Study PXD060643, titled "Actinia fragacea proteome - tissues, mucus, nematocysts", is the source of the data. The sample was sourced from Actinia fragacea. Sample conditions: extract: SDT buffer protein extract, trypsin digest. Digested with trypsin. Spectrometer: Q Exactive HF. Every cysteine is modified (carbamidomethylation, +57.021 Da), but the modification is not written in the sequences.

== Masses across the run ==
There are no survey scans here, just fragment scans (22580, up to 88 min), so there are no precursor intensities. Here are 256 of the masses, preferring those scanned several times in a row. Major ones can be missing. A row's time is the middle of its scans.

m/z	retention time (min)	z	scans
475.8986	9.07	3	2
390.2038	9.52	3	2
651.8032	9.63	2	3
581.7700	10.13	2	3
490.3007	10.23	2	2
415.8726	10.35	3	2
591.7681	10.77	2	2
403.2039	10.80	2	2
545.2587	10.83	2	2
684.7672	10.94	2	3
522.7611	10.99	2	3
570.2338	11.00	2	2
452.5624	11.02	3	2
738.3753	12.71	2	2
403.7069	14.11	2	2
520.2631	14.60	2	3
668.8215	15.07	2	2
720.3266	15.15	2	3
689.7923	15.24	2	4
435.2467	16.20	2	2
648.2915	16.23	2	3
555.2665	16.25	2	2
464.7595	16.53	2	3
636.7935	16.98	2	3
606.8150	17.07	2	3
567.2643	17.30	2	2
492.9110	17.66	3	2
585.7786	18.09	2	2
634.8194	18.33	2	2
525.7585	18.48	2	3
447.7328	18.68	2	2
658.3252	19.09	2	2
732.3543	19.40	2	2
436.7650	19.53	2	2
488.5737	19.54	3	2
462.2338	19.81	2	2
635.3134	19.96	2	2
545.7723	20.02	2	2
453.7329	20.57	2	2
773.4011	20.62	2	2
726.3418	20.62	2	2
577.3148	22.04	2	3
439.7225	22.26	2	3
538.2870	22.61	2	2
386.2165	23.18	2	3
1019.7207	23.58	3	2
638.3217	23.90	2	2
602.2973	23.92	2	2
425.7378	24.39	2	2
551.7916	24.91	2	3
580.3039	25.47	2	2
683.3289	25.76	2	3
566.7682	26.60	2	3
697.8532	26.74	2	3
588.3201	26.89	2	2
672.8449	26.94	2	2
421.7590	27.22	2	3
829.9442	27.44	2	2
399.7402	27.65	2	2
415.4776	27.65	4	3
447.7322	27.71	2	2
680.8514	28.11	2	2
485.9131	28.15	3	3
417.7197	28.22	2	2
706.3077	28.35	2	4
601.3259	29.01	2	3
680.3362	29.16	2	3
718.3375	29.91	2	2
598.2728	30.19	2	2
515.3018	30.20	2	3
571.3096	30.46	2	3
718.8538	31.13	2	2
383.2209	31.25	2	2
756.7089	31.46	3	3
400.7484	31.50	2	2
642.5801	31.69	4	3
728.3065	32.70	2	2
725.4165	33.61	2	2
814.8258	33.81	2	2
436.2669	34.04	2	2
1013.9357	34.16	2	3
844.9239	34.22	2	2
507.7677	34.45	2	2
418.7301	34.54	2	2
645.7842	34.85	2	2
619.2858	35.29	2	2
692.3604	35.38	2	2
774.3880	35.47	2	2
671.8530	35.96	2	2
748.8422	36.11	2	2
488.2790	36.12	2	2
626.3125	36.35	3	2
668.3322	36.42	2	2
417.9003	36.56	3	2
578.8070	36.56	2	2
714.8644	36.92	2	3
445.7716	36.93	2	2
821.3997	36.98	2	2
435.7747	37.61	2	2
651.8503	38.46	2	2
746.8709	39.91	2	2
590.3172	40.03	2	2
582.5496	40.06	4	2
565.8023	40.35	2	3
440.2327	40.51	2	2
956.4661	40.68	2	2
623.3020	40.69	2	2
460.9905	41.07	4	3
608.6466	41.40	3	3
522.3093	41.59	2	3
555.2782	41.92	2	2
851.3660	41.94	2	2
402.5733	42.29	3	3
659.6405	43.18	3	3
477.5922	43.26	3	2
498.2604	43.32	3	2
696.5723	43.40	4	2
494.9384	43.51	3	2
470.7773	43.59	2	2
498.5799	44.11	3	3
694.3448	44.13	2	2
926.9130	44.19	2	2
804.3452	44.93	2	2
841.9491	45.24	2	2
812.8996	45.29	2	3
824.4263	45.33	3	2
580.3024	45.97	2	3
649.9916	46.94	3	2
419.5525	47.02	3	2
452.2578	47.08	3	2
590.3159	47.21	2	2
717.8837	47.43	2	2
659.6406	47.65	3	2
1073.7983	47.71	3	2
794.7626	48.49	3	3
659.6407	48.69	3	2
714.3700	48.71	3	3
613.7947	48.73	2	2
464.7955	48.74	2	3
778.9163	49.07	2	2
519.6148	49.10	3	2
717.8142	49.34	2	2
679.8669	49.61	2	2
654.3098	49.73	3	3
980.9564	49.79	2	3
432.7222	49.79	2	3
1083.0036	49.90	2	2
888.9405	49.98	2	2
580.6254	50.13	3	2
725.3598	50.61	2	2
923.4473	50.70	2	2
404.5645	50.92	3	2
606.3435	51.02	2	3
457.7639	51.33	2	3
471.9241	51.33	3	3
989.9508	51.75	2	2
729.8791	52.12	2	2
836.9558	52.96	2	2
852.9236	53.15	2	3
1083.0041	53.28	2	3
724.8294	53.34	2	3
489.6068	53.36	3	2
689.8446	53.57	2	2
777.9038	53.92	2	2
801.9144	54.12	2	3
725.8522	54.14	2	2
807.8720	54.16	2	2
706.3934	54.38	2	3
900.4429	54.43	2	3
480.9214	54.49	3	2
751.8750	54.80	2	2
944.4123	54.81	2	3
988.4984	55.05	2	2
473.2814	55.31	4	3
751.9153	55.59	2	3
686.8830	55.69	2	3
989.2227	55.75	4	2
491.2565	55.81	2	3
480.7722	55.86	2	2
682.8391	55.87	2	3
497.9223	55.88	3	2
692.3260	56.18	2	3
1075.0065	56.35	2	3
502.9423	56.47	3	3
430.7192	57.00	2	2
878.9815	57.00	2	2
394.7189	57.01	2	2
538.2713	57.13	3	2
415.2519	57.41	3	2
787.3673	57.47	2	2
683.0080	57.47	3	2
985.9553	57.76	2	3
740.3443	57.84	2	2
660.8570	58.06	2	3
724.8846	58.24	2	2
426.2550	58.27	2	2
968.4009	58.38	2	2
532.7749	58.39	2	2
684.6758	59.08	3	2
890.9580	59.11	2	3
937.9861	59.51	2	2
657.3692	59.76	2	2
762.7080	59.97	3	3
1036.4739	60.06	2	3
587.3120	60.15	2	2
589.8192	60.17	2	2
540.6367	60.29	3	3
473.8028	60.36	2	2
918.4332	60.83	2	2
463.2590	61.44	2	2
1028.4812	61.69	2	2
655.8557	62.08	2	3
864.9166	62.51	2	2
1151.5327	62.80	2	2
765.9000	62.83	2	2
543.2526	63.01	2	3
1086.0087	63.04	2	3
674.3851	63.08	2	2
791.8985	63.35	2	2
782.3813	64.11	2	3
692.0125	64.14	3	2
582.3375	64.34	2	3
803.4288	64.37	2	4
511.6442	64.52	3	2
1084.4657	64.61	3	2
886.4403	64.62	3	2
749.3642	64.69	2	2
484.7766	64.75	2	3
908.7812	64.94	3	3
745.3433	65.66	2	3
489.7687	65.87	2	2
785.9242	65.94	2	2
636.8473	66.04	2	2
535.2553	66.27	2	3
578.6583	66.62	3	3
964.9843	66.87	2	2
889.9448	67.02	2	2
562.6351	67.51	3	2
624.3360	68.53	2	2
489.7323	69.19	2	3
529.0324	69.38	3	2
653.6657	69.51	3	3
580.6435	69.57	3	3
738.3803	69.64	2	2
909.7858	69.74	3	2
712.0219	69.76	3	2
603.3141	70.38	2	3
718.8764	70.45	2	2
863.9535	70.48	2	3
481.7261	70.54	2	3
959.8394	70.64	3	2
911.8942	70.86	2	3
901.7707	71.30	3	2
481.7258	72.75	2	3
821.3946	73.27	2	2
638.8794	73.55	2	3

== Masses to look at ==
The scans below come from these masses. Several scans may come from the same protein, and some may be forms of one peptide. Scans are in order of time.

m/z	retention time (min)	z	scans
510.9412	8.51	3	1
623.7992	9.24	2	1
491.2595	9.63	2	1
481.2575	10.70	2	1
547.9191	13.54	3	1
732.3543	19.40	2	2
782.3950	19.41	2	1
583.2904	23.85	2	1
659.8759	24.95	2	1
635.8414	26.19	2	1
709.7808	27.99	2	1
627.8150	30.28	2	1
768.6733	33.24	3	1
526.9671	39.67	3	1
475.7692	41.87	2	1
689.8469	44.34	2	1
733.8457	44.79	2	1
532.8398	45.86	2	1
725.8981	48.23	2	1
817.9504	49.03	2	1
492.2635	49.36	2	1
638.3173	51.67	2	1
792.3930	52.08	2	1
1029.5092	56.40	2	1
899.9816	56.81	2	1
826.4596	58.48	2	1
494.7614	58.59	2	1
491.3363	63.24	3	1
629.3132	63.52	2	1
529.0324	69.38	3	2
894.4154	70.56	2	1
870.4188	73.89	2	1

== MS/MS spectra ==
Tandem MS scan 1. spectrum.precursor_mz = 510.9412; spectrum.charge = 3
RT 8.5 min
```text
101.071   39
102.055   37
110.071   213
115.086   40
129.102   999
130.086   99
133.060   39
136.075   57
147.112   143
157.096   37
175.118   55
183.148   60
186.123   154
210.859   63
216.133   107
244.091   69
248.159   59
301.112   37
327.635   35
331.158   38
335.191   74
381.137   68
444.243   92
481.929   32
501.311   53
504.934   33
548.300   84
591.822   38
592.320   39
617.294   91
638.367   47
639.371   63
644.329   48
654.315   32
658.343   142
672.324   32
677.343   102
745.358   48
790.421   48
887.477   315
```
Marked peaks:
* 147.112 = y1+
* 248.159 = y2+
* 335.191 = y3+
* 548.300 = y5+
* 677.343 = y6+
* 790.421 = y7+
* 887.477 = y8+
* 444.243 = y8++
* 658.343 = y12++
* 481.929 = y13+++
* 216.133 = b2+
* 331.158 = b3+
* 644.329 = b6+
* 129.102 = y1-H2O+
* 130.086 = y1-NH3+
* 591.822 = y11-H2O++
* 592.320 = y11-NH3++
* 504.934 = prec-H2O+++
* 301.112 = internal DQG
* 101.071 = imm. Q
* 102.055 = imm. E
Putative IDs:
1. SKDQGKPLENVSTK (99%)
From: WD repeat-containing protein 63-like isoform X1 (LOC116302680, A0A6P8IM32, Actinia tenebrosa)

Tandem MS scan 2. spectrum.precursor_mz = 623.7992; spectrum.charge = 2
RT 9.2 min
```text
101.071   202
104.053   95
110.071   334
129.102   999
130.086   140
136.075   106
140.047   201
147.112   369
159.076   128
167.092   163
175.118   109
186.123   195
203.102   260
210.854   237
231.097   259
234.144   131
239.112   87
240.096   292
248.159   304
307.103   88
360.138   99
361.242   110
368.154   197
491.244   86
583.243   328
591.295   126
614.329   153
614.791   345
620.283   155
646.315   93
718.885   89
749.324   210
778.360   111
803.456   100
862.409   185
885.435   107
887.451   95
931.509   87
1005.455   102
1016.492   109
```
Marked peaks:
* 147.112 = y1+
* 234.144 = y2+
* 491.244 = y4+
* 620.283 = y5+
* 749.324 = y6+
* 862.409 = y7+
* 129.102 = y1-H2O+
* 130.086 = y1-NH3+
* 239.112 = b2-H2O+
* 240.096 = b2-NH3+
* 368.154 = b3-NH3+
* 101.071 = a1+
* 614.791 = prec-H2O++
Putative IDs:
1. QQQLEEQESK (99%)
From: Cysteine--tRNA ligase, cytoplasmic (LOC116294167, A0A6P8HY84, Actinia tenebrosa)

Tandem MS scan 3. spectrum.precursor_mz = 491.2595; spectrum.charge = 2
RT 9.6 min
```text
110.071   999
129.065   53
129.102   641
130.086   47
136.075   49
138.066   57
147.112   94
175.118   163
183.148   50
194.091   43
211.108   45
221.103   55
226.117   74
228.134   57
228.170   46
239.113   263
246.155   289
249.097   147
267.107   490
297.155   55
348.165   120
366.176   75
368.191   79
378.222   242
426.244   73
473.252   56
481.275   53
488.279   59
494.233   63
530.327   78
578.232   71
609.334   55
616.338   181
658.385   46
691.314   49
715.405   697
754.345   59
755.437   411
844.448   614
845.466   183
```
Marked peaks:
* 175.118 = y1+
* 246.155 = y2+
* 488.279 = y4+
* 616.338 = y5+
* 715.405 = y6+
* 844.448 = y7+
* 267.107 = b2+
* 366.176 = b3+
* 494.233 = b4+
* 249.097 = b2-H2O+
* 348.165 = b3-H2O+
* 239.113 = a2+
* 228.134 = internal VQ
* 110.071 = imm. H
Putative IDs:
1. HEVQIEAR (99%)
From: Protocadherin-like protein (LOC116305383, A0A6P8IZC5, Actinia tenebrosa)

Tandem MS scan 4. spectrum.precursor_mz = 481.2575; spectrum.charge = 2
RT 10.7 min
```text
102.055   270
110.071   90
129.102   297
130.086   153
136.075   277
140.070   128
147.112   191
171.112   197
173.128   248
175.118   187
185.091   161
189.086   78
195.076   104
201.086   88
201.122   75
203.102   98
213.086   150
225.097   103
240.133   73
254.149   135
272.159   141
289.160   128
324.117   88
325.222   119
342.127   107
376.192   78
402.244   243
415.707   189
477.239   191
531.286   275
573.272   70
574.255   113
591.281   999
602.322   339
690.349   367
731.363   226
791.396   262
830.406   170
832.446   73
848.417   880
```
Marked peaks:
* 175.118 = y1+
* 376.192 = y3+
* 477.239 = y4+
* 591.281 = y5+
* 690.349 = y6+
* 791.396 = y7+
* 848.417 = y8+
* 171.112 = b2+
* 272.159 = b3+
* 573.272 = y5-H2O+
* 574.255 = y5-NH3+
* 830.406 = y8-H2O+
* 415.707 = y8-H2O++
* 254.149 = b3-H2O+
* 173.128 = internal TV-CO
* 201.122 = internal TV
Putative IDs:
1. IGTVNTNSR (99%)
From: Protocadherin-like protein (LOC116305383, A0A6P8IZC5, Actinia tenebrosa)

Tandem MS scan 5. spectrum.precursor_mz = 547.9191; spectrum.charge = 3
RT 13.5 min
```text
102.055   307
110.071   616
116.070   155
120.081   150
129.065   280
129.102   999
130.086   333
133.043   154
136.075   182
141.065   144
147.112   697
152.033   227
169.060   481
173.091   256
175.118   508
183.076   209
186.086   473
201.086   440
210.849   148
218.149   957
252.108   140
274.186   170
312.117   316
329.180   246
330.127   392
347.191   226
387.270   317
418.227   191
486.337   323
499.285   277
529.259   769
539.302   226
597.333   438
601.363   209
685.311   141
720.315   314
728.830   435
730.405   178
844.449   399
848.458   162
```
Marked peaks:
* 175.118 = y1+
* 274.186 = y2+
* 387.270 = y3+
* 486.337 = y4+
* 601.363 = y5+
* 730.405 = y6+
* 844.449 = y7+
* 685.311 = y11++
* 728.830 = y12++
* 186.086 = b2+
* 720.315 = y12-NH3++
* 169.060 = b2-NH3+
* 102.055 = imm. E
* 110.071 = imm. H
* 133.043 = imm. C(cam)
Putative IDs:
1. GQSNCNHNEDVIVR (99%)
From: Deleted in malignant brain tumors 1 protein-like (LOC116299620, A0A6P8IDD0, Actinia tenebrosa)

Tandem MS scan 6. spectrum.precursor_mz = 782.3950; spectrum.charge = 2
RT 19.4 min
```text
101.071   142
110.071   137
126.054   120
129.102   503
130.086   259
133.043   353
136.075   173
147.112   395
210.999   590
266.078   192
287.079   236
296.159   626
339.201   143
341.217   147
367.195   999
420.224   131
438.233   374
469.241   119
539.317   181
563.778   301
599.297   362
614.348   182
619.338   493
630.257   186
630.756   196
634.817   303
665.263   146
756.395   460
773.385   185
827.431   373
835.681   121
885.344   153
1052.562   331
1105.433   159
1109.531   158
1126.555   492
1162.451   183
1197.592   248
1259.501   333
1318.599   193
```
Marked peaks:
* 147.112 = y1+
* 619.338 = y6+
* 756.395 = y7+
* 827.431 = y8+
* 1126.555 = y11+
* 563.778 = y11++
* 1197.592 = y12+
* 599.297 = y12++
* 634.817 = y13++
* 296.159 = b3+
* 367.195 = b4+
* 438.233 = b5+
* 1318.599 = b14+
* 129.102 = y1-H2O+
* 130.086 = y1-NH3+
* 469.241 = y9-H2O++
* 1109.531 = y11-NH3+
* 420.224 = b5-H2O+
* 339.201 = a4+
* 773.385 = prec-H2O++
* 101.071 = imm. Q
* 110.071 = imm. H
Putative IDs:
1. [Gln->pyro-Glu]-QALAAGNQAHGTNTVK (98%)
From: Uncharacterized protein LOC116301577 (LOC116301577, A0A6P8IJ53, Actinia tenebrosa)

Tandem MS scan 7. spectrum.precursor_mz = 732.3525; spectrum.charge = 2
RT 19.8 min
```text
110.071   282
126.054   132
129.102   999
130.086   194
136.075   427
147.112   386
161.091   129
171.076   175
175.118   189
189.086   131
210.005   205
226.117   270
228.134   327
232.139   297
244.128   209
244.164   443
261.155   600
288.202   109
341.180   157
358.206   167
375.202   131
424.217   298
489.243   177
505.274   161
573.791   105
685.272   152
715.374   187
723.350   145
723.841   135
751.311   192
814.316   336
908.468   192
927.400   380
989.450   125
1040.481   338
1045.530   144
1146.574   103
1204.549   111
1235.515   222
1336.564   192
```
Marked peaks:
* 147.112 = y1+
* 261.155 = y2+
* 424.217 = y3+
* 908.468 = y7+
* 1045.530 = y8+
* 1146.574 = y9+
* 573.791 = y9++
* 189.086 = b2+
* 685.272 = b6+
* 814.316 = b7+
* 927.400 = b8+
* 1040.481 = b9+
* 129.102 = y1-H2O+
* 130.086 = y1-NH3+
* 244.128 = y2-NH3+
* 171.076 = b2-H2O+
* 161.091 = a2+
* 723.350 = prec-H2O++
* 723.841 = prec-NH3++
* 110.071 = imm. H
* 136.075 = imm. Y
Putative IDs:
1. STETHEELLYNK (99%)
From: NADH-ubiquinone oxidoreductase subunit 8-like (LOC116290328, A0A6P8HC32, Actinia tenebrosa)

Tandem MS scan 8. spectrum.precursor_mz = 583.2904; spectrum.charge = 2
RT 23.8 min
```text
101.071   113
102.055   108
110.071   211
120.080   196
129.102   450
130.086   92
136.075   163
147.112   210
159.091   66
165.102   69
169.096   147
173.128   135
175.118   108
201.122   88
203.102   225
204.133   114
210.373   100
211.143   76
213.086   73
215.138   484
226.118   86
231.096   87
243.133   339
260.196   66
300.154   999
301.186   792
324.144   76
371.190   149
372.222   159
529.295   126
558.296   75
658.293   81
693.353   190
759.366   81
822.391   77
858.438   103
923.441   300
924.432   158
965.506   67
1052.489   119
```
Marked peaks:
* 147.112 = y1+
* 204.133 = y2+
* 301.186 = y3+
* 372.222 = y4+
* 693.353 = y7+
* 822.391 = y8+
* 923.441 = y9+
* 1052.489 = y10+
* 243.133 = b2+
* 129.102 = y1-H2O+
* 130.086 = y1-NH3+
* 215.138 = a2+
* 169.096 = internal AP
* 203.102 = internal ET-CO
* 213.086 = internal ET-H2O
* 226.118 = internal APG
* 231.096 = internal ET
* 102.055 = imm. E
* 120.080 = imm. F
Putative IDs:
1. IETESSFAPGK (99%)
From: Aminopeptidase (LOC116303099, A0A6P8IPN2, Actinia tenebrosa)

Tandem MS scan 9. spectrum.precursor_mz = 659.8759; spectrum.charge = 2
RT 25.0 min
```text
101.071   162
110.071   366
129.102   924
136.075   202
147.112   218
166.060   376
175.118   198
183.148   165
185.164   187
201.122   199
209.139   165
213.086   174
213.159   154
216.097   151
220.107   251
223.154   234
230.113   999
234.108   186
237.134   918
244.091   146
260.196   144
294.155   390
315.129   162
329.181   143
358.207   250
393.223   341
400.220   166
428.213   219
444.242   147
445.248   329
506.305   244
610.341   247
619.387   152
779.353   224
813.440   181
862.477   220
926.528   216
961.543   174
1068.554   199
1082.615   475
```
Marked peaks:
* 230.113 = y2+
* 358.207 = y3+
* 813.440 = y8+
* 926.528 = y9+
* 1082.615 = y11+
* 610.341 = y12++
* 237.134 = b2+
* 294.155 = b3+
* 393.223 = b4+
* 506.305 = b5+
* 619.387 = b6+
* 862.477 = b9+
* 961.543 = b10+
* 213.086 = y2-NH3+
* 209.139 = a2+
* 185.164 = internal VI-CO
* 213.159 = internal VI
* 244.091 = internal EGG
* 110.071 = imm. H
Putative IDs:
1. VHGVILEGGVKPN (99%)
From: Peptidase M20 domain-containing protein 2 (LOC116304721, A0A6P8IWG2, Actinia tenebrosa)

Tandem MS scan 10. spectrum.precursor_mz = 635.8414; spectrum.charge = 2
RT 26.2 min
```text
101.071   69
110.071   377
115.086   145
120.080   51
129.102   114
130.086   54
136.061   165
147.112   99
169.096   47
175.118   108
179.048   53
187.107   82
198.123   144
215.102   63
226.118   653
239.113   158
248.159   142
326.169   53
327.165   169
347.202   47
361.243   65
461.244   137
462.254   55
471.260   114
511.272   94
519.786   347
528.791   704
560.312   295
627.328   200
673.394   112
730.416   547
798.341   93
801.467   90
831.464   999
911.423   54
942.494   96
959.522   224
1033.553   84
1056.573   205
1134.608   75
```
Marked peaks:
* 175.118 = y1+
* 347.202 = y3+
* 461.244 = y4+
* 560.312 = y5+
* 673.394 = y6+
* 730.416 = y7+
* 831.464 = y8+
* 959.522 = y9+
* 1056.573 = y10+
* 528.791 = y10++
* 215.102 = b2+
* 942.494 = y9-NH3+
* 471.260 = y9-H2O++
* 519.786 = y10-H2O++
* 187.107 = a2+
* 627.328 = prec-NH3++
* 198.123 = internal PQ-CO
* 226.118 = internal PQ
* 327.165 = internal PQT
* 101.071 = imm. Q
Putative IDs:
1. VDPQTGIVNTAR (99%)
From: Protocadherin-like protein (LOC116305383, A0A6P8IZC5, Actinia tenebrosa)
Probably mixed in: HTTMPTEIITK (2+), giving y1+ 147.112, b2+ 239.113, y2+ 248.159, y3+ 361.243, b7+ 798.341, y7+ 801.467, b8+ 911.423, y9+ 1033.553, y10+ 1134.608

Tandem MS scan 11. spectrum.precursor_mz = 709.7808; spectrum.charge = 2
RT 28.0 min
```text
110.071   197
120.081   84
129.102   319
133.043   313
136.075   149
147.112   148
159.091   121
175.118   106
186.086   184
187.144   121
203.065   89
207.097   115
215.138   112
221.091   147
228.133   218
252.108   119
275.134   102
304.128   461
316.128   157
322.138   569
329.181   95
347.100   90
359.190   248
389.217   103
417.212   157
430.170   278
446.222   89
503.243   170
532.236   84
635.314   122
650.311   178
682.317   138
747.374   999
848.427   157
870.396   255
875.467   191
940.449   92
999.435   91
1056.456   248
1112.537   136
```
Marked peaks:
* 147.112 = y1+
* 359.190 = y3+
* 446.222 = y4+
* 503.243 = y5+
* 650.311 = y6+
* 870.396 = y8+
* 999.435 = y9+
* 1056.456 = y10+
* 203.065 = b2+
* 129.102 = y1-H2O+
* 347.100 = internal CGE
* 120.081 = imm. F
* 133.043 = imm. C(cam)
* 136.075 = imm. Y
Putative IDs:
1. SDCGEGYFGSPDK (99%)
From: Deleted in malignant brain tumors 1 protein-like (LOC116299620, A0A6P8IDD0, Actinia tenebrosa)

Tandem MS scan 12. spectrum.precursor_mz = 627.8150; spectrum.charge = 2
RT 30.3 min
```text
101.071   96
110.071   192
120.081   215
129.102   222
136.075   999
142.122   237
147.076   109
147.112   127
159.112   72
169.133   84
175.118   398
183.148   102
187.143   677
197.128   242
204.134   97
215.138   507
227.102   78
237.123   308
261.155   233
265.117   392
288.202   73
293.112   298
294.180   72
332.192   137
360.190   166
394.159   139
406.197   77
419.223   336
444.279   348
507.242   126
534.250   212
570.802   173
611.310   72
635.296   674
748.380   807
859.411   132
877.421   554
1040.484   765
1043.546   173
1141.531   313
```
Marked peaks:
* 147.112 = y1+
* 204.134 = y2+
* 261.155 = y3+
* 332.192 = y4+
* 419.223 = y5+
* 534.250 = y6+
* 635.296 = y7+
* 748.380 = y8+
* 877.421 = y9+
* 1040.484 = y10+
* 1141.531 = y11+
* 215.138 = b2+
* 507.242 = b4+
* 129.102 = y1-H2O+
* 859.411 = y9-H2O+
* 197.128 = b2-H2O+
* 360.190 = b3-H2O+
* 187.143 = a2+
* 237.123 = internal TY-CO
* 265.117 = internal TY
* 293.112 = internal YE
* 394.159 = internal TYE
* 406.197 = internal YEL
* 136.075 = imm. Y
Putative IDs:
1. ITYELTDSAGGK (99%)
From: Protocadherin-like protein (LOC116305383, A0A6P8IZC5, Actinia tenebrosa)

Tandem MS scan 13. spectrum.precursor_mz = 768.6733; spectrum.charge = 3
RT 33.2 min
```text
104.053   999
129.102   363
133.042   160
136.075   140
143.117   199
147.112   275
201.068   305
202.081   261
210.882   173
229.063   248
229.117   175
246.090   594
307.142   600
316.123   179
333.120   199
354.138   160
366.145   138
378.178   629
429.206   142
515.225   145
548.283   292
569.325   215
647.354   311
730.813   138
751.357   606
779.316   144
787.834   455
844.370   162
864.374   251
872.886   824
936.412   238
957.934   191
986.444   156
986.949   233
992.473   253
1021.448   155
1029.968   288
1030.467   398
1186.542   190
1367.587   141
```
Marked peaks:
* 147.112 = y1+
* 307.142 = y2+
* 378.178 = y3+
* 548.283 = y5+
* 647.354 = y6+
* 992.473 = y9+
* 1186.542 = y11+
* 730.813 = y13++
* 787.834 = y14++
* 844.370 = y15++
* 872.886 = y16++
* 957.934 = y18++
* 986.444 = y19++
* 1029.968 = y20++
* 246.090 = b2+
* 333.120 = b3+
* 129.102 = y1-H2O+
* 779.316 = y14-NH3++
* 864.374 = y16-NH3++
* 1021.448 = y20-NH3++
* 229.063 = b2-NH3+
* 202.081 = internal NS
* 316.123 = internal NSGG
* 104.053 = imm. M
* 133.042 = imm. C(cam)
* 986.949 = y19++ isotope
* 1030.467 = y20++ isotope
Putative IDs:
1. MNSGGIGINNCGHTEDVGIACK (99%)
From: Deleted in malignant brain tumors 1 protein-like (LOC116299620, A0A6P8IDD0, Actinia tenebrosa)

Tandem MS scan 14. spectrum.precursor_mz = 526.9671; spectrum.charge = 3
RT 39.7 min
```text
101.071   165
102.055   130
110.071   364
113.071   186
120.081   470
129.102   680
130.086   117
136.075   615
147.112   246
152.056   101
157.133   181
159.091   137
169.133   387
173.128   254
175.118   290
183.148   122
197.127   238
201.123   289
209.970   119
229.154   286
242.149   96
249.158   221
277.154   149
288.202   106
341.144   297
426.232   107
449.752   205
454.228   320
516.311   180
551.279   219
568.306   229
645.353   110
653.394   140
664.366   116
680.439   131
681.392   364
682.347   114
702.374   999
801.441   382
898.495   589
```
Marked peaks:
* 175.118 = y1+
* 288.202 = y2+
* 516.311 = y4+
* 645.353 = y5+
* 702.374 = y6+
* 801.441 = y7+
* 898.495 = y8+
* 449.752 = y8++
* 568.306 = b5+
* 681.392 = b6+
* 551.279 = b5-NH3+
* 664.366 = b6-NH3+
* 653.394 = a6+
* 341.144 = internal PEN
* 454.228 = internal PENL
* 102.055 = imm. E
Putative IDs:
1. KVPENLPVGEEVLR (99%)
From: Protocadherin-like protein (LOC116305383, A0A6P8IZC5, Actinia tenebrosa)

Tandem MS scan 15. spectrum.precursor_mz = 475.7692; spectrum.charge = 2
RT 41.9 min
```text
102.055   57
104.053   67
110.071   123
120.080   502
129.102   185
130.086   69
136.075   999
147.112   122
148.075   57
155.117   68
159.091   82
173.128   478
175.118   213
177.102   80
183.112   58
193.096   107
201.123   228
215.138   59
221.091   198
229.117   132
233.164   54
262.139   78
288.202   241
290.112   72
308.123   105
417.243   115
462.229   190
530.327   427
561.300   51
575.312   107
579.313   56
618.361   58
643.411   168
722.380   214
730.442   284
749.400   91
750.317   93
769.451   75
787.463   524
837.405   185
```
Marked peaks:
* 175.118 = y1+
* 288.202 = y2+
* 417.243 = y3+
* 530.327 = y4+
* 643.411 = y5+
* 730.442 = y6+
* 787.463 = y7+
* 221.091 = b2+
* 308.123 = b3+
* 769.451 = y7-H2O+
* 290.112 = b3-H2O+
* 193.096 = a2+
* 173.128 = internal SI-CO
* 183.112 = internal SI-H2O
* 201.123 = internal SI
* 102.055 = imm. E
* 136.075 = imm. Y
Putative IDs:
1. YGSILEIR (99%)
From: Ras GTPase-activating protein-binding protein 1-like (LOC116297612, A0A6P8I1S4, Actinia tenebrosa)

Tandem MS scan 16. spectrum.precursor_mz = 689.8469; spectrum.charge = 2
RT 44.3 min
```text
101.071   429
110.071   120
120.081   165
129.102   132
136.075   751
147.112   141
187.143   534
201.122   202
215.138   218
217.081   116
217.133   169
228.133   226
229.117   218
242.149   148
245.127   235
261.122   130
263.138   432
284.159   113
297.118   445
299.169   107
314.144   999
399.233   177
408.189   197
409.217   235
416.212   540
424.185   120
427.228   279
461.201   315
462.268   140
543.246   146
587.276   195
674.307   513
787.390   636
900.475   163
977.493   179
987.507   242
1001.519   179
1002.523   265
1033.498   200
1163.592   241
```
Marked peaks:
* 147.112 = y1+
* 416.212 = y4+
* 587.276 = y6+
* 674.307 = y7+
* 787.390 = y8+
* 900.475 = y9+
* 987.507 = y10+
* 229.117 = b2+
* 129.102 = y1-H2O+
* 461.201 = b4-H2O+
* 201.122 = a2+
* 136.075 = imm. Y
Putative IDs:
1. LDYSIISGNPGDK (99%)
From: Protocadherin-like protein (LOC116305383, A0A6P8IZC5, Actinia tenebrosa)

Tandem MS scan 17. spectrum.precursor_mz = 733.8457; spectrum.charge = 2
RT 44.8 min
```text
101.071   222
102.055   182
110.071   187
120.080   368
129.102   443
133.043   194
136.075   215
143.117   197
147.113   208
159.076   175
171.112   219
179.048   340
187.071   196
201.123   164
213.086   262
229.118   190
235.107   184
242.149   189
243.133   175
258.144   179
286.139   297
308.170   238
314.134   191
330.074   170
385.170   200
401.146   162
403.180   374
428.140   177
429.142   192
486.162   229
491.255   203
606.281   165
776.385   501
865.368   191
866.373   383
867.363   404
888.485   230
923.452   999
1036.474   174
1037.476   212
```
Marked peaks:
* 491.255 = y5+
* 606.281 = y6+
* 776.385 = y8+
* 923.452 = y9+
* 428.140 = b5-NH3+
* 286.139 = internal GLD
* 120.080 = imm. F
Putative IDs:
1. SGADNVFGLDATSGR (80%)
From: Protocadherin-like protein (LOC116305383, A0A6P8IZC5, Actinia tenebrosa), if the peptide is right

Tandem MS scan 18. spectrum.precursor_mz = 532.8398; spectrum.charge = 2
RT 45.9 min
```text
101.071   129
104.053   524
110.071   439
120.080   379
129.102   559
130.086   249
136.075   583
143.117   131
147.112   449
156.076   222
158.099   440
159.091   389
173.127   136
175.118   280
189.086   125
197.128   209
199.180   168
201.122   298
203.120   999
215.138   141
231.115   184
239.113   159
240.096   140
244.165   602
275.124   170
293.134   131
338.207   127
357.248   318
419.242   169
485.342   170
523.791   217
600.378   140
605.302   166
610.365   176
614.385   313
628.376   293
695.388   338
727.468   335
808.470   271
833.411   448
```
Marked peaks:
* 147.112 = y1+
* 357.248 = y3+
* 485.342 = y4+
* 614.385 = y5+
* 727.468 = y6+
* 338.207 = b3+
* 129.102 = y1-H2O+
* 130.086 = y1-NH3+
* 197.128 = a2+
* 101.071 = imm. Q
Putative IDs:
1. [Gln->pyro-Glu]-QILLEKPIK (99%)
From: Ras GTPase-activating protein-binding protein 1-like (LOC116297612, A0A6P8I1S4, Actinia tenebrosa)

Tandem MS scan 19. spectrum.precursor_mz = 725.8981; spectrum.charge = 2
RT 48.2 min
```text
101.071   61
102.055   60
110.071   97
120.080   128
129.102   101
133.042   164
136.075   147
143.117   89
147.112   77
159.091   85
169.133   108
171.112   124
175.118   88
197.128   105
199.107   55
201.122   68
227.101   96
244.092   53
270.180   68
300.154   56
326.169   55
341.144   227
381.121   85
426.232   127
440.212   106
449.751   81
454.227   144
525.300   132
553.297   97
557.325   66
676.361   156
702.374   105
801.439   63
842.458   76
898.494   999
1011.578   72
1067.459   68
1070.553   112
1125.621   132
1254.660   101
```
Relative to scan 14, the neutral mass is about 128.10 Da lighter. Shared peaks include scan 14's y1+, y6+, y7+, y8+ and y8++. Shifted by that mass: that scan's b5+ to 440.212 (b4+ here), b6+ to 553.297 (b5+ here).
Marked peaks:
* 175.118 = y1+
* 702.374 = y6+
* 801.439 = y7+
* 898.494 = y8+
* 449.751 = y8++
* 1011.578 = y9+
* 1125.621 = y10+
* 1254.660 = y11+
* 676.361 = y12++
* 197.128 = b2+
* 326.169 = b3+
* 440.212 = b4+
* 553.297 = b5+
* 169.133 = a2+
* 525.300 = a5+
* 199.107 = internal PE-CO
* 227.101 = internal PE
* 244.092 = internal EN
* 341.144 = internal PEN
* 454.227 = internal PENL
* 102.055 = imm. E
Putative IDs:
1. VPENLPVGEEVLR (99%)
From: Protocadherin-like protein (LOC116305383, A0A6P8IZC5, Actinia tenebrosa)

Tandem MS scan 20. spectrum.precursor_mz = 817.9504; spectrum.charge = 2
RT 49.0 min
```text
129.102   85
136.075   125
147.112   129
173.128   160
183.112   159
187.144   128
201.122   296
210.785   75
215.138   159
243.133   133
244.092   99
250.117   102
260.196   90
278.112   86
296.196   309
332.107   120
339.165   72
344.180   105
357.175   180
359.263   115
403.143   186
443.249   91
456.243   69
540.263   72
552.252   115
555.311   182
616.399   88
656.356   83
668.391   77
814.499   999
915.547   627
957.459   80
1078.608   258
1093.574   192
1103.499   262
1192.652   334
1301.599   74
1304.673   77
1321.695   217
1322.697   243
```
Marked peaks:
* 147.112 = y1+
* 260.196 = y2+
* 359.263 = y3+
* 616.399 = y6+
* 814.499 = y8+
* 915.547 = y9+
* 1078.608 = y10+
* 1192.652 = y11+
* 1321.695 = y12+
* 201.122 = b2+
* 443.249 = b4+
* 129.102 = y1-H2O+
* 1304.673 = y12-NH3+
* 183.112 = b2-H2O+
* 296.196 = b3-H2O+
* 540.263 = b5-NH3+
* 173.128 = a2+
* 187.144 = internal TI-CO
* 215.138 = internal TI
* 243.133 = internal IE
* 244.092 = internal EN
* 250.117 = internal NY-CO
* 278.112 = internal NY
* 339.165 = internal IEN-H2O
* 344.180 = internal TIE
* 357.175 = internal IEN
* 456.243 = internal PTGTV
* 555.311 = internal PTGTVV
* 136.075 = imm. Y
* 1322.697 = y12+ isotope
Putative IDs:
1. VTIENYTPTGTVVIK (99%)
From: Protocadherin-like protein (LOC116305383, A0A6P8IZC5, Actinia tenebrosa)

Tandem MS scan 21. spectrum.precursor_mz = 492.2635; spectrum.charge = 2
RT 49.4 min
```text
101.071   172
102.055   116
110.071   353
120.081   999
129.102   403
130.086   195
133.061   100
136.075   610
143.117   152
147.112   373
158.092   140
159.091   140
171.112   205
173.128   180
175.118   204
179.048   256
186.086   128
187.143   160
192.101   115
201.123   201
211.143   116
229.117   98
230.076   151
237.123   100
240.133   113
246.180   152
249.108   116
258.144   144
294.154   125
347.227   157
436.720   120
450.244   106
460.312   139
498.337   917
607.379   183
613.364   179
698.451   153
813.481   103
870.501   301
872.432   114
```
Marked peaks:
* 147.112 = y1+
* 246.180 = y2+
* 347.227 = y3+
* 460.312 = y4+
* 607.379 = y5+
* 230.076 = b2+
* 129.102 = y1-H2O+
* 130.086 = y1-NH3+
* 120.081 = imm. F
Putative IDs:
1. NDFFLTVK (99%)
From: Cysteine--tRNA ligase, cytoplasmic (LOC116294167, A0A6P8HY84, Actinia tenebrosa)

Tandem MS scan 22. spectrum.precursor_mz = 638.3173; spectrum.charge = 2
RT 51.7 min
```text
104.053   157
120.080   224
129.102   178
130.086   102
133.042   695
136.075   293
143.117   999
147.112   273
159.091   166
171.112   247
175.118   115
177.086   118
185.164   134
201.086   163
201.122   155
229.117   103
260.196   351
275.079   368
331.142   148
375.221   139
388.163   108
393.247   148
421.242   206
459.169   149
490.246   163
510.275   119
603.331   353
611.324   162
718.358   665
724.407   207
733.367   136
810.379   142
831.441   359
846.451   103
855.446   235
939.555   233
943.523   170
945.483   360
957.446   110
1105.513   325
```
Marked peaks:
* 147.112 = y1+
* 260.196 = y2+
* 375.221 = y3+
* 490.246 = y4+
* 603.331 = y5+
* 718.358 = y6+
* 831.441 = y7+
* 945.483 = y8+
* 1105.513 = y9+
* 171.112 = b2+
* 331.142 = b3+
* 129.102 = y1-H2O+
* 130.086 = y1-NH3+
* 143.117 = a2+
* 201.122 = internal ID-CO
* 229.117 = internal ID
* 275.079 = internal CN
* 388.163 = internal ICN
* 459.169 = internal DLDD
* 133.042 = imm. C(cam)
Putative IDs:
1. GICNIDLDDLK (99%)
From: Uncharacterized protein LOC116289893 (LOC116289893, A0A6P8HC41, Actinia tenebrosa)

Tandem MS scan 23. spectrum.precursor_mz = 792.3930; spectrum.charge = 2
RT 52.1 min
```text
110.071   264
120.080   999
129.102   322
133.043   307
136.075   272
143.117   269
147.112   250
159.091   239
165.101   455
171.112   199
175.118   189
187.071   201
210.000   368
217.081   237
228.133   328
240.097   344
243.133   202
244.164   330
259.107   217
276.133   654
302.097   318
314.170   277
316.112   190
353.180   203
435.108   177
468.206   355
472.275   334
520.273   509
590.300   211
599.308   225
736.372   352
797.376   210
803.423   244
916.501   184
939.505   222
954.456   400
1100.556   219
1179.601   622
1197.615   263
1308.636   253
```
Marked peaks:
* 147.112 = y1+
* 520.273 = y4+
* 797.376 = y6+
* 1179.601 = y10+
* 590.300 = y10++
* 276.133 = b2+
* 1308.636 = b11+
* 129.102 = y1-H2O+
* 259.107 = b2-NH3+
* 120.080 = imm. F
* 136.075 = imm. Y
Putative IDs:
1. FQEPATINYPFEK (99%)
From: NADH-ubiquinone oxidoreductase subunit 8-like (LOC116290328, A0A6P8HC32, Actinia tenebrosa)

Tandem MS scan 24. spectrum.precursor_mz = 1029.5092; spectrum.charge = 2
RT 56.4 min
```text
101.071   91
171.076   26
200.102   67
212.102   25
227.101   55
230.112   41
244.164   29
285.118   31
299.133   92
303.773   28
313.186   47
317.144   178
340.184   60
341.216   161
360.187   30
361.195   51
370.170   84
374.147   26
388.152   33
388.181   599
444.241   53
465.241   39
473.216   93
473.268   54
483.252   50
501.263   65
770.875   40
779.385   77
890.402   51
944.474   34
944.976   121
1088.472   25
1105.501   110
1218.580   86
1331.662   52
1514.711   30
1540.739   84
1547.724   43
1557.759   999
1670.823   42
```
Marked peaks:
* 361.195 = y2+
* 890.402 = y7+
* 1105.501 = y9+
* 1218.580 = y10+
* 1331.662 = y11+
* 1557.759 = y13+
* 779.385 = y13++
* 1670.823 = y14+
* 317.144 = b3+
* 388.181 = b4+
* 501.263 = b5+
* 473.216 = y3-NH3+
* 1088.472 = y9-NH3+
* 1540.739 = y13-NH3+
* 770.875 = y13-NH3++
* 171.076 = b2-H2O+
* 299.133 = b3-H2O+
* 370.170 = b4-H2O+
* 483.252 = b5-H2O+
* 360.187 = a4+
* 473.268 = a5+
* 200.102 = internal QA
* 212.102 = internal TQ-H2O
* 227.101 = internal PE
* 230.112 = internal TQ
* 313.186 = internal QAI
* 340.184 = internal IPE
* 341.216 = internal LIN
* 101.071 = imm. Q
Putative IDs:
1. STQAIPELINTGNQTEWR (90%)
From: WD repeat-containing protein 63-like isoform X1 (LOC116302680, A0A6P8IM32, Actinia tenebrosa)

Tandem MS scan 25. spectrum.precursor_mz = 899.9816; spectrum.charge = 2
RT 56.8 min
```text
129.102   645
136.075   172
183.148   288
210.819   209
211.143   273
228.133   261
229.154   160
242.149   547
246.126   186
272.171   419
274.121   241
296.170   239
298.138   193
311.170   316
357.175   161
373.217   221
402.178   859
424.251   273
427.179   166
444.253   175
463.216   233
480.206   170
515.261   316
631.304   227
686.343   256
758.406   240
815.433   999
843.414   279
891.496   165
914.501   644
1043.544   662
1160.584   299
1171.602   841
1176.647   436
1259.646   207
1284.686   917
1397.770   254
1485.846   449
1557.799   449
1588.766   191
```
Marked peaks:
* 272.171 = y2+
* 373.217 = y3+
* 444.253 = y4+
* 758.406 = y7+
* 815.433 = y8+
* 914.501 = y9+
* 1043.544 = y10+
* 1171.602 = y11+
* 1284.686 = y12+
* 1397.770 = y13+
* 1557.799 = y14+
* 242.149 = b2+
* 402.178 = b3+
* 515.261 = b4+
* 228.133 = internal NI
* 246.126 = internal CI-CO
* 274.121 = internal CI
* 357.175 = internal QEV
Putative IDs:
1. IQCILQEVGSNIATPR (99%)
From: Corrinoid adenosyltransferase MMAB (LOC116306016, A0A6P8J2L8, Actinia tenebrosa)

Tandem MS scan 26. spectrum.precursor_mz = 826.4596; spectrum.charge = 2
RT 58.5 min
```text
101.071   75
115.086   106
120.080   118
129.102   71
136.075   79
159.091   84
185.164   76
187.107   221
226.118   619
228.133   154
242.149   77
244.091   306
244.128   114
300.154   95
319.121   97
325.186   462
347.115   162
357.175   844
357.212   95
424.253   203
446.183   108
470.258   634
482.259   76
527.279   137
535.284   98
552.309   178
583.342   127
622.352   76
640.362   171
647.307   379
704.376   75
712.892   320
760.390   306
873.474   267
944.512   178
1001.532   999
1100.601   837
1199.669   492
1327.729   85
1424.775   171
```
Marked peaks:
* 647.307 = y6+
* 760.390 = y7+
* 873.474 = y8+
* 944.512 = y9+
* 1001.532 = y10+
* 1100.601 = y11+
* 1199.669 = y12+
* 1327.729 = y13+
* 1424.775 = y14+
* 712.892 = y14++
* 228.133 = b2+
* 325.186 = b3+
* 552.309 = b5+
* 704.376 = y14-NH3++
* 535.284 = b5-NH3+
* 226.118 = internal PQ
* 242.149 = internal GAL
* 424.253 = internal PQVV
* 101.071 = imm. Q
Putative IDs:
1. LNPQVVGALLGTQEGR (99%)
From: COP9 signalosome complex subunit 6 (LOC116291659, A0A6P8HPW2, Actinia tenebrosa)

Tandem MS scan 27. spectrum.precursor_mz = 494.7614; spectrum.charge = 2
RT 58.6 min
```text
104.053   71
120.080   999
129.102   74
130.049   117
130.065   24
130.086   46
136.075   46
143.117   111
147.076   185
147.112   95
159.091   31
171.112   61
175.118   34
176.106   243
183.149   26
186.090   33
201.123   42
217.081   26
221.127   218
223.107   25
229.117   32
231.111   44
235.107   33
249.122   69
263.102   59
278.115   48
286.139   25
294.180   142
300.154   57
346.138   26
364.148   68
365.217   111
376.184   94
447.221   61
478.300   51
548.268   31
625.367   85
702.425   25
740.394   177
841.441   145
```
Marked peaks:
* 147.112 = y1+
* 294.180 = y2+
* 365.217 = y3+
* 478.300 = y4+
* 625.367 = y5+
* 740.394 = y6+
* 841.441 = y7+
* 249.122 = b2+
* 364.148 = b3+
* 129.102 = y1-H2O+
* 130.086 = y1-NH3+
* 231.111 = b2-H2O+
* 346.138 = b3-H2O+
* 221.127 = a2+
* 217.081 = internal TD
* 235.107 = internal DF-CO
* 263.102 = internal DF
* 376.184 = internal DFL
* 447.221 = internal DFLA
* 120.080 = imm. F
Putative IDs:
1. FTDFLAFK (99%)
From: ADP-ribosylation factor-like protein 2-binding protein (LOC116289507, A0A6P8H9U3, Actinia tenebrosa)

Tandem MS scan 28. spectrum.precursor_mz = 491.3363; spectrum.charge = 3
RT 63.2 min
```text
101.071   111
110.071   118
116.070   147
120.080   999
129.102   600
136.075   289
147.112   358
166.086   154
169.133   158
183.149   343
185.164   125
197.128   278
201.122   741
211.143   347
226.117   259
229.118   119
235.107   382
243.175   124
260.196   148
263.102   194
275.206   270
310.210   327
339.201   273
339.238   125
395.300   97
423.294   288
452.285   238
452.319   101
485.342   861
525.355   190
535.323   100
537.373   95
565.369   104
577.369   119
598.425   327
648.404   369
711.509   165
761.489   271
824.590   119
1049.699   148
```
Marked peaks:
* 147.112 = y1+
* 275.206 = y2+
* 485.342 = y4+
* 243.175 = y4++
* 598.425 = y5+
* 711.509 = y6+
* 824.590 = y7+
* 1049.699 = y9+
* 525.355 = y9++
* 211.143 = b2+
* 310.210 = b3+
* 423.294 = b4+
* 648.404 = b6+
* 761.489 = b7+
* 129.102 = y1-H2O+
* 183.149 = a2+
* 395.300 = a4+
* 169.133 = internal PV-CO
* 197.128 = internal PV
* 226.117 = internal PQ
* 339.201 = internal IPQ
* 339.238 = internal PIK
* 452.285 = internal IPQL
* 452.319 = internal IPIK
* 535.323 = internal PVIPQ
* 565.369 = internal PQLII
* 101.071 = imm. Q
Putative IDs:
1. LPVIPQLIIPIKK (99%)
From: Parkin coregulated gene protein homolog (LOC116304252, A0A6P8IRP8, Actinia tenebrosa)

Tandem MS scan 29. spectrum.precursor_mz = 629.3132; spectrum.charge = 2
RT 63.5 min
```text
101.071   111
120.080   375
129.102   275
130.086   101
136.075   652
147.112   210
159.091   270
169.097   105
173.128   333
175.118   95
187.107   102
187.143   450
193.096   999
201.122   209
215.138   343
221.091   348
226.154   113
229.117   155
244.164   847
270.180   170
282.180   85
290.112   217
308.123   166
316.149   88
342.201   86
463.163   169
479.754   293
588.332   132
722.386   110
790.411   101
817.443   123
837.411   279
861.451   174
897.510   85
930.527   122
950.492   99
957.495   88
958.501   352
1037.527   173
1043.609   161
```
Marked peaks:
* 147.112 = y1+
* 244.164 = y2+
* 722.386 = y6+
* 837.411 = y7+
* 950.492 = y8+
* 1037.527 = y9+
* 221.091 = b2+
* 308.123 = b3+
* 129.102 = y1-H2O+
* 130.086 = y1-NH3+
* 226.154 = y2-H2O+
* 290.112 = b3-H2O+
* 193.096 = a2+
* 173.128 = internal SL-CO
* 201.122 = internal SL
* 229.117 = internal LD
* 316.149 = internal SLD
* 120.080 = imm. F
* 136.075 = imm. Y
Putative IDs:
1. GYSLDMFSIPK (99%)
From: Hypoxanthine phosphoribosyltransferase (LOC116301733, A0A6P8IJT1, Actinia tenebrosa)

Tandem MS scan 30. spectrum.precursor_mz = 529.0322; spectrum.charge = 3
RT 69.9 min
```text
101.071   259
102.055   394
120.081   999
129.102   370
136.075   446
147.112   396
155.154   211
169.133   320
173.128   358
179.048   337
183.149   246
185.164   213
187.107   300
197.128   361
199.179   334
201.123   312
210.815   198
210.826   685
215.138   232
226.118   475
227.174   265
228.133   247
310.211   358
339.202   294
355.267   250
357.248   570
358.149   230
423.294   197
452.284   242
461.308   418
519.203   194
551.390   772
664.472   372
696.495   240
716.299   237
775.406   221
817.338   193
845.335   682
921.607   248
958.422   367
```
Marked peaks:
* 147.112 = y1+
* 357.248 = y3+
* 696.495 = y6+
* 921.607 = y8+
* 461.308 = y8++
* 355.267 = b3+
* 551.390 = b5+
* 664.472 = b6+
* 129.102 = y1-H2O+
* 169.133 = b3-H2O++
* 310.211 = internal LPV
* 339.202 = internal IPQ
* 423.294 = internal ILPV
* 452.284 = internal IPQL
* 101.071 = imm. Q
Putative IDs:
1. KILPVIPQLIIPIK (90%)
From: Parkin coregulated gene protein homolog (LOC116304252, A0A6P8IRP8, Actinia tenebrosa)

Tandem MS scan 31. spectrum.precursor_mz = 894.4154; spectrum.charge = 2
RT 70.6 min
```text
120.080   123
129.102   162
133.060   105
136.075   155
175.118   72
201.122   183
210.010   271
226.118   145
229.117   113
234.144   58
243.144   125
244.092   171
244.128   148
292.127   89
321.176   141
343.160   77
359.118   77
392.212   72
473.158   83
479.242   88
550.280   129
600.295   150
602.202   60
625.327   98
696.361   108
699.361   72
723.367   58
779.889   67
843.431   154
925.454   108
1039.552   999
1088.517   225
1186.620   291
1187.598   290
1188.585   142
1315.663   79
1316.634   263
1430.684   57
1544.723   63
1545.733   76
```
Marked peaks:
* 175.118 = y1+
* 625.327 = y5+
* 696.361 = y6+
* 843.431 = y7+
* 1039.552 = y9+
* 1186.620 = y10+
* 1315.663 = y11+
* 1430.684 = y12+
* 1544.723 = y13+
* 244.092 = b2+
* 473.158 = b4+
* 602.202 = b5+
* 201.122 = internal SL
* 359.118 = internal NDE
* 120.080 = imm. F
* 136.075 = imm. Y
* 1545.733 = y13+ isotope
Putative IDs:
1. DQNDEFPVFASSLYR (99%)
From: Protocadherin-like protein (LOC116305383, A0A6P8IZC5, Actinia tenebrosa)

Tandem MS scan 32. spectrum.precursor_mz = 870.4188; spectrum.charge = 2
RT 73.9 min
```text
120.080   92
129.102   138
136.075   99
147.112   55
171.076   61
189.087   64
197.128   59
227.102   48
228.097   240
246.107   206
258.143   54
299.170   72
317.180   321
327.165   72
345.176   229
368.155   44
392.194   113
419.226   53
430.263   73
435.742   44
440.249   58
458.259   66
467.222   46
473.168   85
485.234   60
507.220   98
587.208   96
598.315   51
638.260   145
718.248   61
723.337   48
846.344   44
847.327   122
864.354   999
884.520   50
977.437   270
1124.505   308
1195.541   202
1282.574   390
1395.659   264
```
Marked peaks:
* 147.112 = y1+
* 392.194 = y3+
* 507.220 = y4+
* 638.260 = y5+
* 864.354 = y7+
* 977.437 = y8+
* 1124.505 = y9+
* 1195.541 = y10+
* 1282.574 = y11+
* 1395.659 = y12+
* 189.087 = b2+
* 246.107 = b3+
* 345.176 = b4+
* 458.259 = b5+
* 129.102 = y1-H2O+
* 846.344 = y7-H2O+
* 847.327 = y7-NH3+
* 171.076 = b2-H2O+
* 228.097 = b3-H2O+
* 327.165 = b4-H2O+
* 440.249 = b5-H2O+
* 598.315 = b7-H2O+
* 317.180 = a4+
* 430.263 = a5+
* 227.102 = internal PE
* 258.143 = internal TGV
* 419.226 = internal LSAF
* 473.168 = internal PEMD
* 587.208 = internal PEMDN
* 718.248 = internal PEMDNM
* 120.080 = imm. F
Putative IDs:
1. STGVLSAFLPEMDNMK (99%)
From: Deoxyuridine 5'-triphosphate nucleotidohydrolase (LOC116296262, A0A6P8HUM0, Actinia tenebrosa)

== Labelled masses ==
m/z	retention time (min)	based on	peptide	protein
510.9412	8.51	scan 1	SKDQGKPLENVSTK	WD repeat-containing protein 63-like isoform X1 (A0A6P8IM32)
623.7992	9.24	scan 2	QQQLEEQESK	Cysteine--tRNA ligase, cytoplasmic (A0A6P8HY84)
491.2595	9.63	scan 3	HEVQIEAR	Protocadherin-like protein (A0A6P8IZC5)
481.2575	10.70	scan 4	IGTVNTNSR	Protocadherin-like protein (A0A6P8IZC5)
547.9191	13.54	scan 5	GQSNCNHNEDVIVR	Deleted in malignant brain tumors 1 protein-like (A0A6P8IDD0)
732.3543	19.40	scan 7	STETHEELLYNK	NADH-ubiquinone oxidoreductase subunit 8-like (A0A6P8HC32)
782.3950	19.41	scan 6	[Gln->pyro-Glu]-QALAAGNQAHGTNTVK	Uncharacterized protein LOC116301577 (A0A6P8IJ53)
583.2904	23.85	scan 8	IETESSFAPGK	Aminopeptidase (A0A6P8IPN2)
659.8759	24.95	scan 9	VHGVILEGGVKPN	Peptidase M20 domain-containing protein 2 (A0A6P8IWG2)
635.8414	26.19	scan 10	VDPQTGIVNTAR	Protocadherin-like protein (A0A6P8IZC5)
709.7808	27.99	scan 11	SDCGEGYFGSPDK	Deleted in malignant brain tumors 1 protein-like (A0A6P8IDD0)
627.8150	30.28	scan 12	ITYELTDSAGGK	Protocadherin-like protein (A0A6P8IZC5)
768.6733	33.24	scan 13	MNSGGIGINNCGHTEDVGIACK	Deleted in malignant brain tumors 1 protein-like (A0A6P8IDD0)
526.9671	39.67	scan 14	KVPENLPVGEEVLR	Protocadherin-like protein (A0A6P8IZC5)
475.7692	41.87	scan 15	YGSILEIR	Ras GTPase-activating protein-binding protein 1-like (A0A6P8I1S4)
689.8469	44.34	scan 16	LDYSIISGNPGDK	Protocadherin-like protein (A0A6P8IZC5)
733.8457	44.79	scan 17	SGADNVFGLDATSGR (uncertain)	Protocadherin-like protein (A0A6P8IZC5), if the peptide is right
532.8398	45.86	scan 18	[Gln->pyro-Glu]-QILLEKPIK	Ras GTPase-activating protein-binding protein 1-like (A0A6P8I1S4)
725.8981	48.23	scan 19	VPENLPVGEEVLR	Protocadherin-like protein (A0A6P8IZC5)
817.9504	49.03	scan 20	VTIENYTPTGTVVIK	Protocadherin-like protein (A0A6P8IZC5)
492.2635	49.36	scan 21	NDFFLTVK	Cysteine--tRNA ligase, cytoplasmic (A0A6P8HY84)
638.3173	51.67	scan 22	GICNIDLDDLK	Uncharacterized protein LOC116289893 (A0A6P8HC41)
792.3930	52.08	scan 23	FQEPATINYPFEK	NADH-ubiquinone oxidoreductase subunit 8-like (A0A6P8HC32)
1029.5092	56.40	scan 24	STQAIPELINTGNQTEWR	WD repeat-containing protein 63-like isoform X1 (A0A6P8IM32)
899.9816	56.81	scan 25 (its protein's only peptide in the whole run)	IQCILQEVGSNIATPR	Corrinoid adenosyltransferase MMAB (A0A6P8J2L8) (rests on one peptide)
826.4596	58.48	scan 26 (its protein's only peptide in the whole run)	LNPQVVGALLGTQEGR	COP9 signalosome complex subunit 6 (A0A6P8HPW2) (rests on one peptide)
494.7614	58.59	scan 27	FTDFLAFK	ADP-ribosylation factor-like protein 2-binding protein (A0A6P8H9U3)
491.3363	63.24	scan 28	LPVIPQLIIPIKK	Parkin coregulated gene protein homolog (A0A6P8IRP8)
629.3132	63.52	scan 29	GYSLDMFSIPK	Hypoxanthine phosphoribosyltransferase (A0A6P8IJT1)
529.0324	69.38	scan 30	KILPVIPQLIIPIK	Parkin coregulated gene protein homolog (A0A6P8IRP8)
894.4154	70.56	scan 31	DQNDEFPVFASSLYR	Protocadherin-like protein (A0A6P8IZC5)
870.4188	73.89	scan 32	STGVLSAFLPEMDNMK	Deoxyuridine 5'-triphosphate nucleotidohydrolase (A0A6P8HUM0)

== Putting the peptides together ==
- Scans 1 and 24: 2 peptides of WD repeat-containing protein 63-like isoform X1 (LOC116302680, A0A6P8IM32, Actinia tenebrosa). These scans cover residues 221-238 and 602-615 of its 872 residues.
- Scans 2 and 21: 2 peptides of Cysteine--tRNA ligase, cytoplasmic (LOC116294167, A0A6P8HY84, Actinia tenebrosa). These scans cover residues 485-492 and 678-687 of its 779 residues.
- Scans 3, 4, 10, 12, 14, 16, 19, 20 and 31: 9 peptides of Protocadherin-like protein (LOC116305383, A0A6P8IZC5, Actinia tenebrosa). These scans cover residues 620-631, 1098-1112, 1393-1407, 1570-1577, 1807-1815, 1946-1958, 2900-2911 and 3085-3098 of its 4373 residues. Scan 17 may belong here too.
- Scans 5, 11 and 13: 3 peptides of Deleted in malignant brain tumors 1 protein-like (LOC116299620, A0A6P8IDD0, Actinia tenebrosa). These scans cover residues 292-304, 738-751 and 1176-1197 of its 1963 residues.
- Scans 7 and 23: 2 peptides of NADH-ubiquinone oxidoreductase subunit 8-like (LOC116290328, A0A6P8HC32, Actinia tenebrosa). These scans cover residues 75-87 and 173-184 of its 209 residues.
- Scans 15 and 18: 2 peptides of Ras GTPase-activating protein-binding protein 1-like (LOC116297612, A0A6P8I1S4, Actinia tenebrosa). These scans cover residues 384-391 and 410-418 of its 502 residues.
- Scans 28 and 30: 2 peptides of Parkin coregulated gene protein homolog (LOC116304252, A0A6P8IRP8, Actinia tenebrosa). These scans cover residues 147-161 of its 263 residues.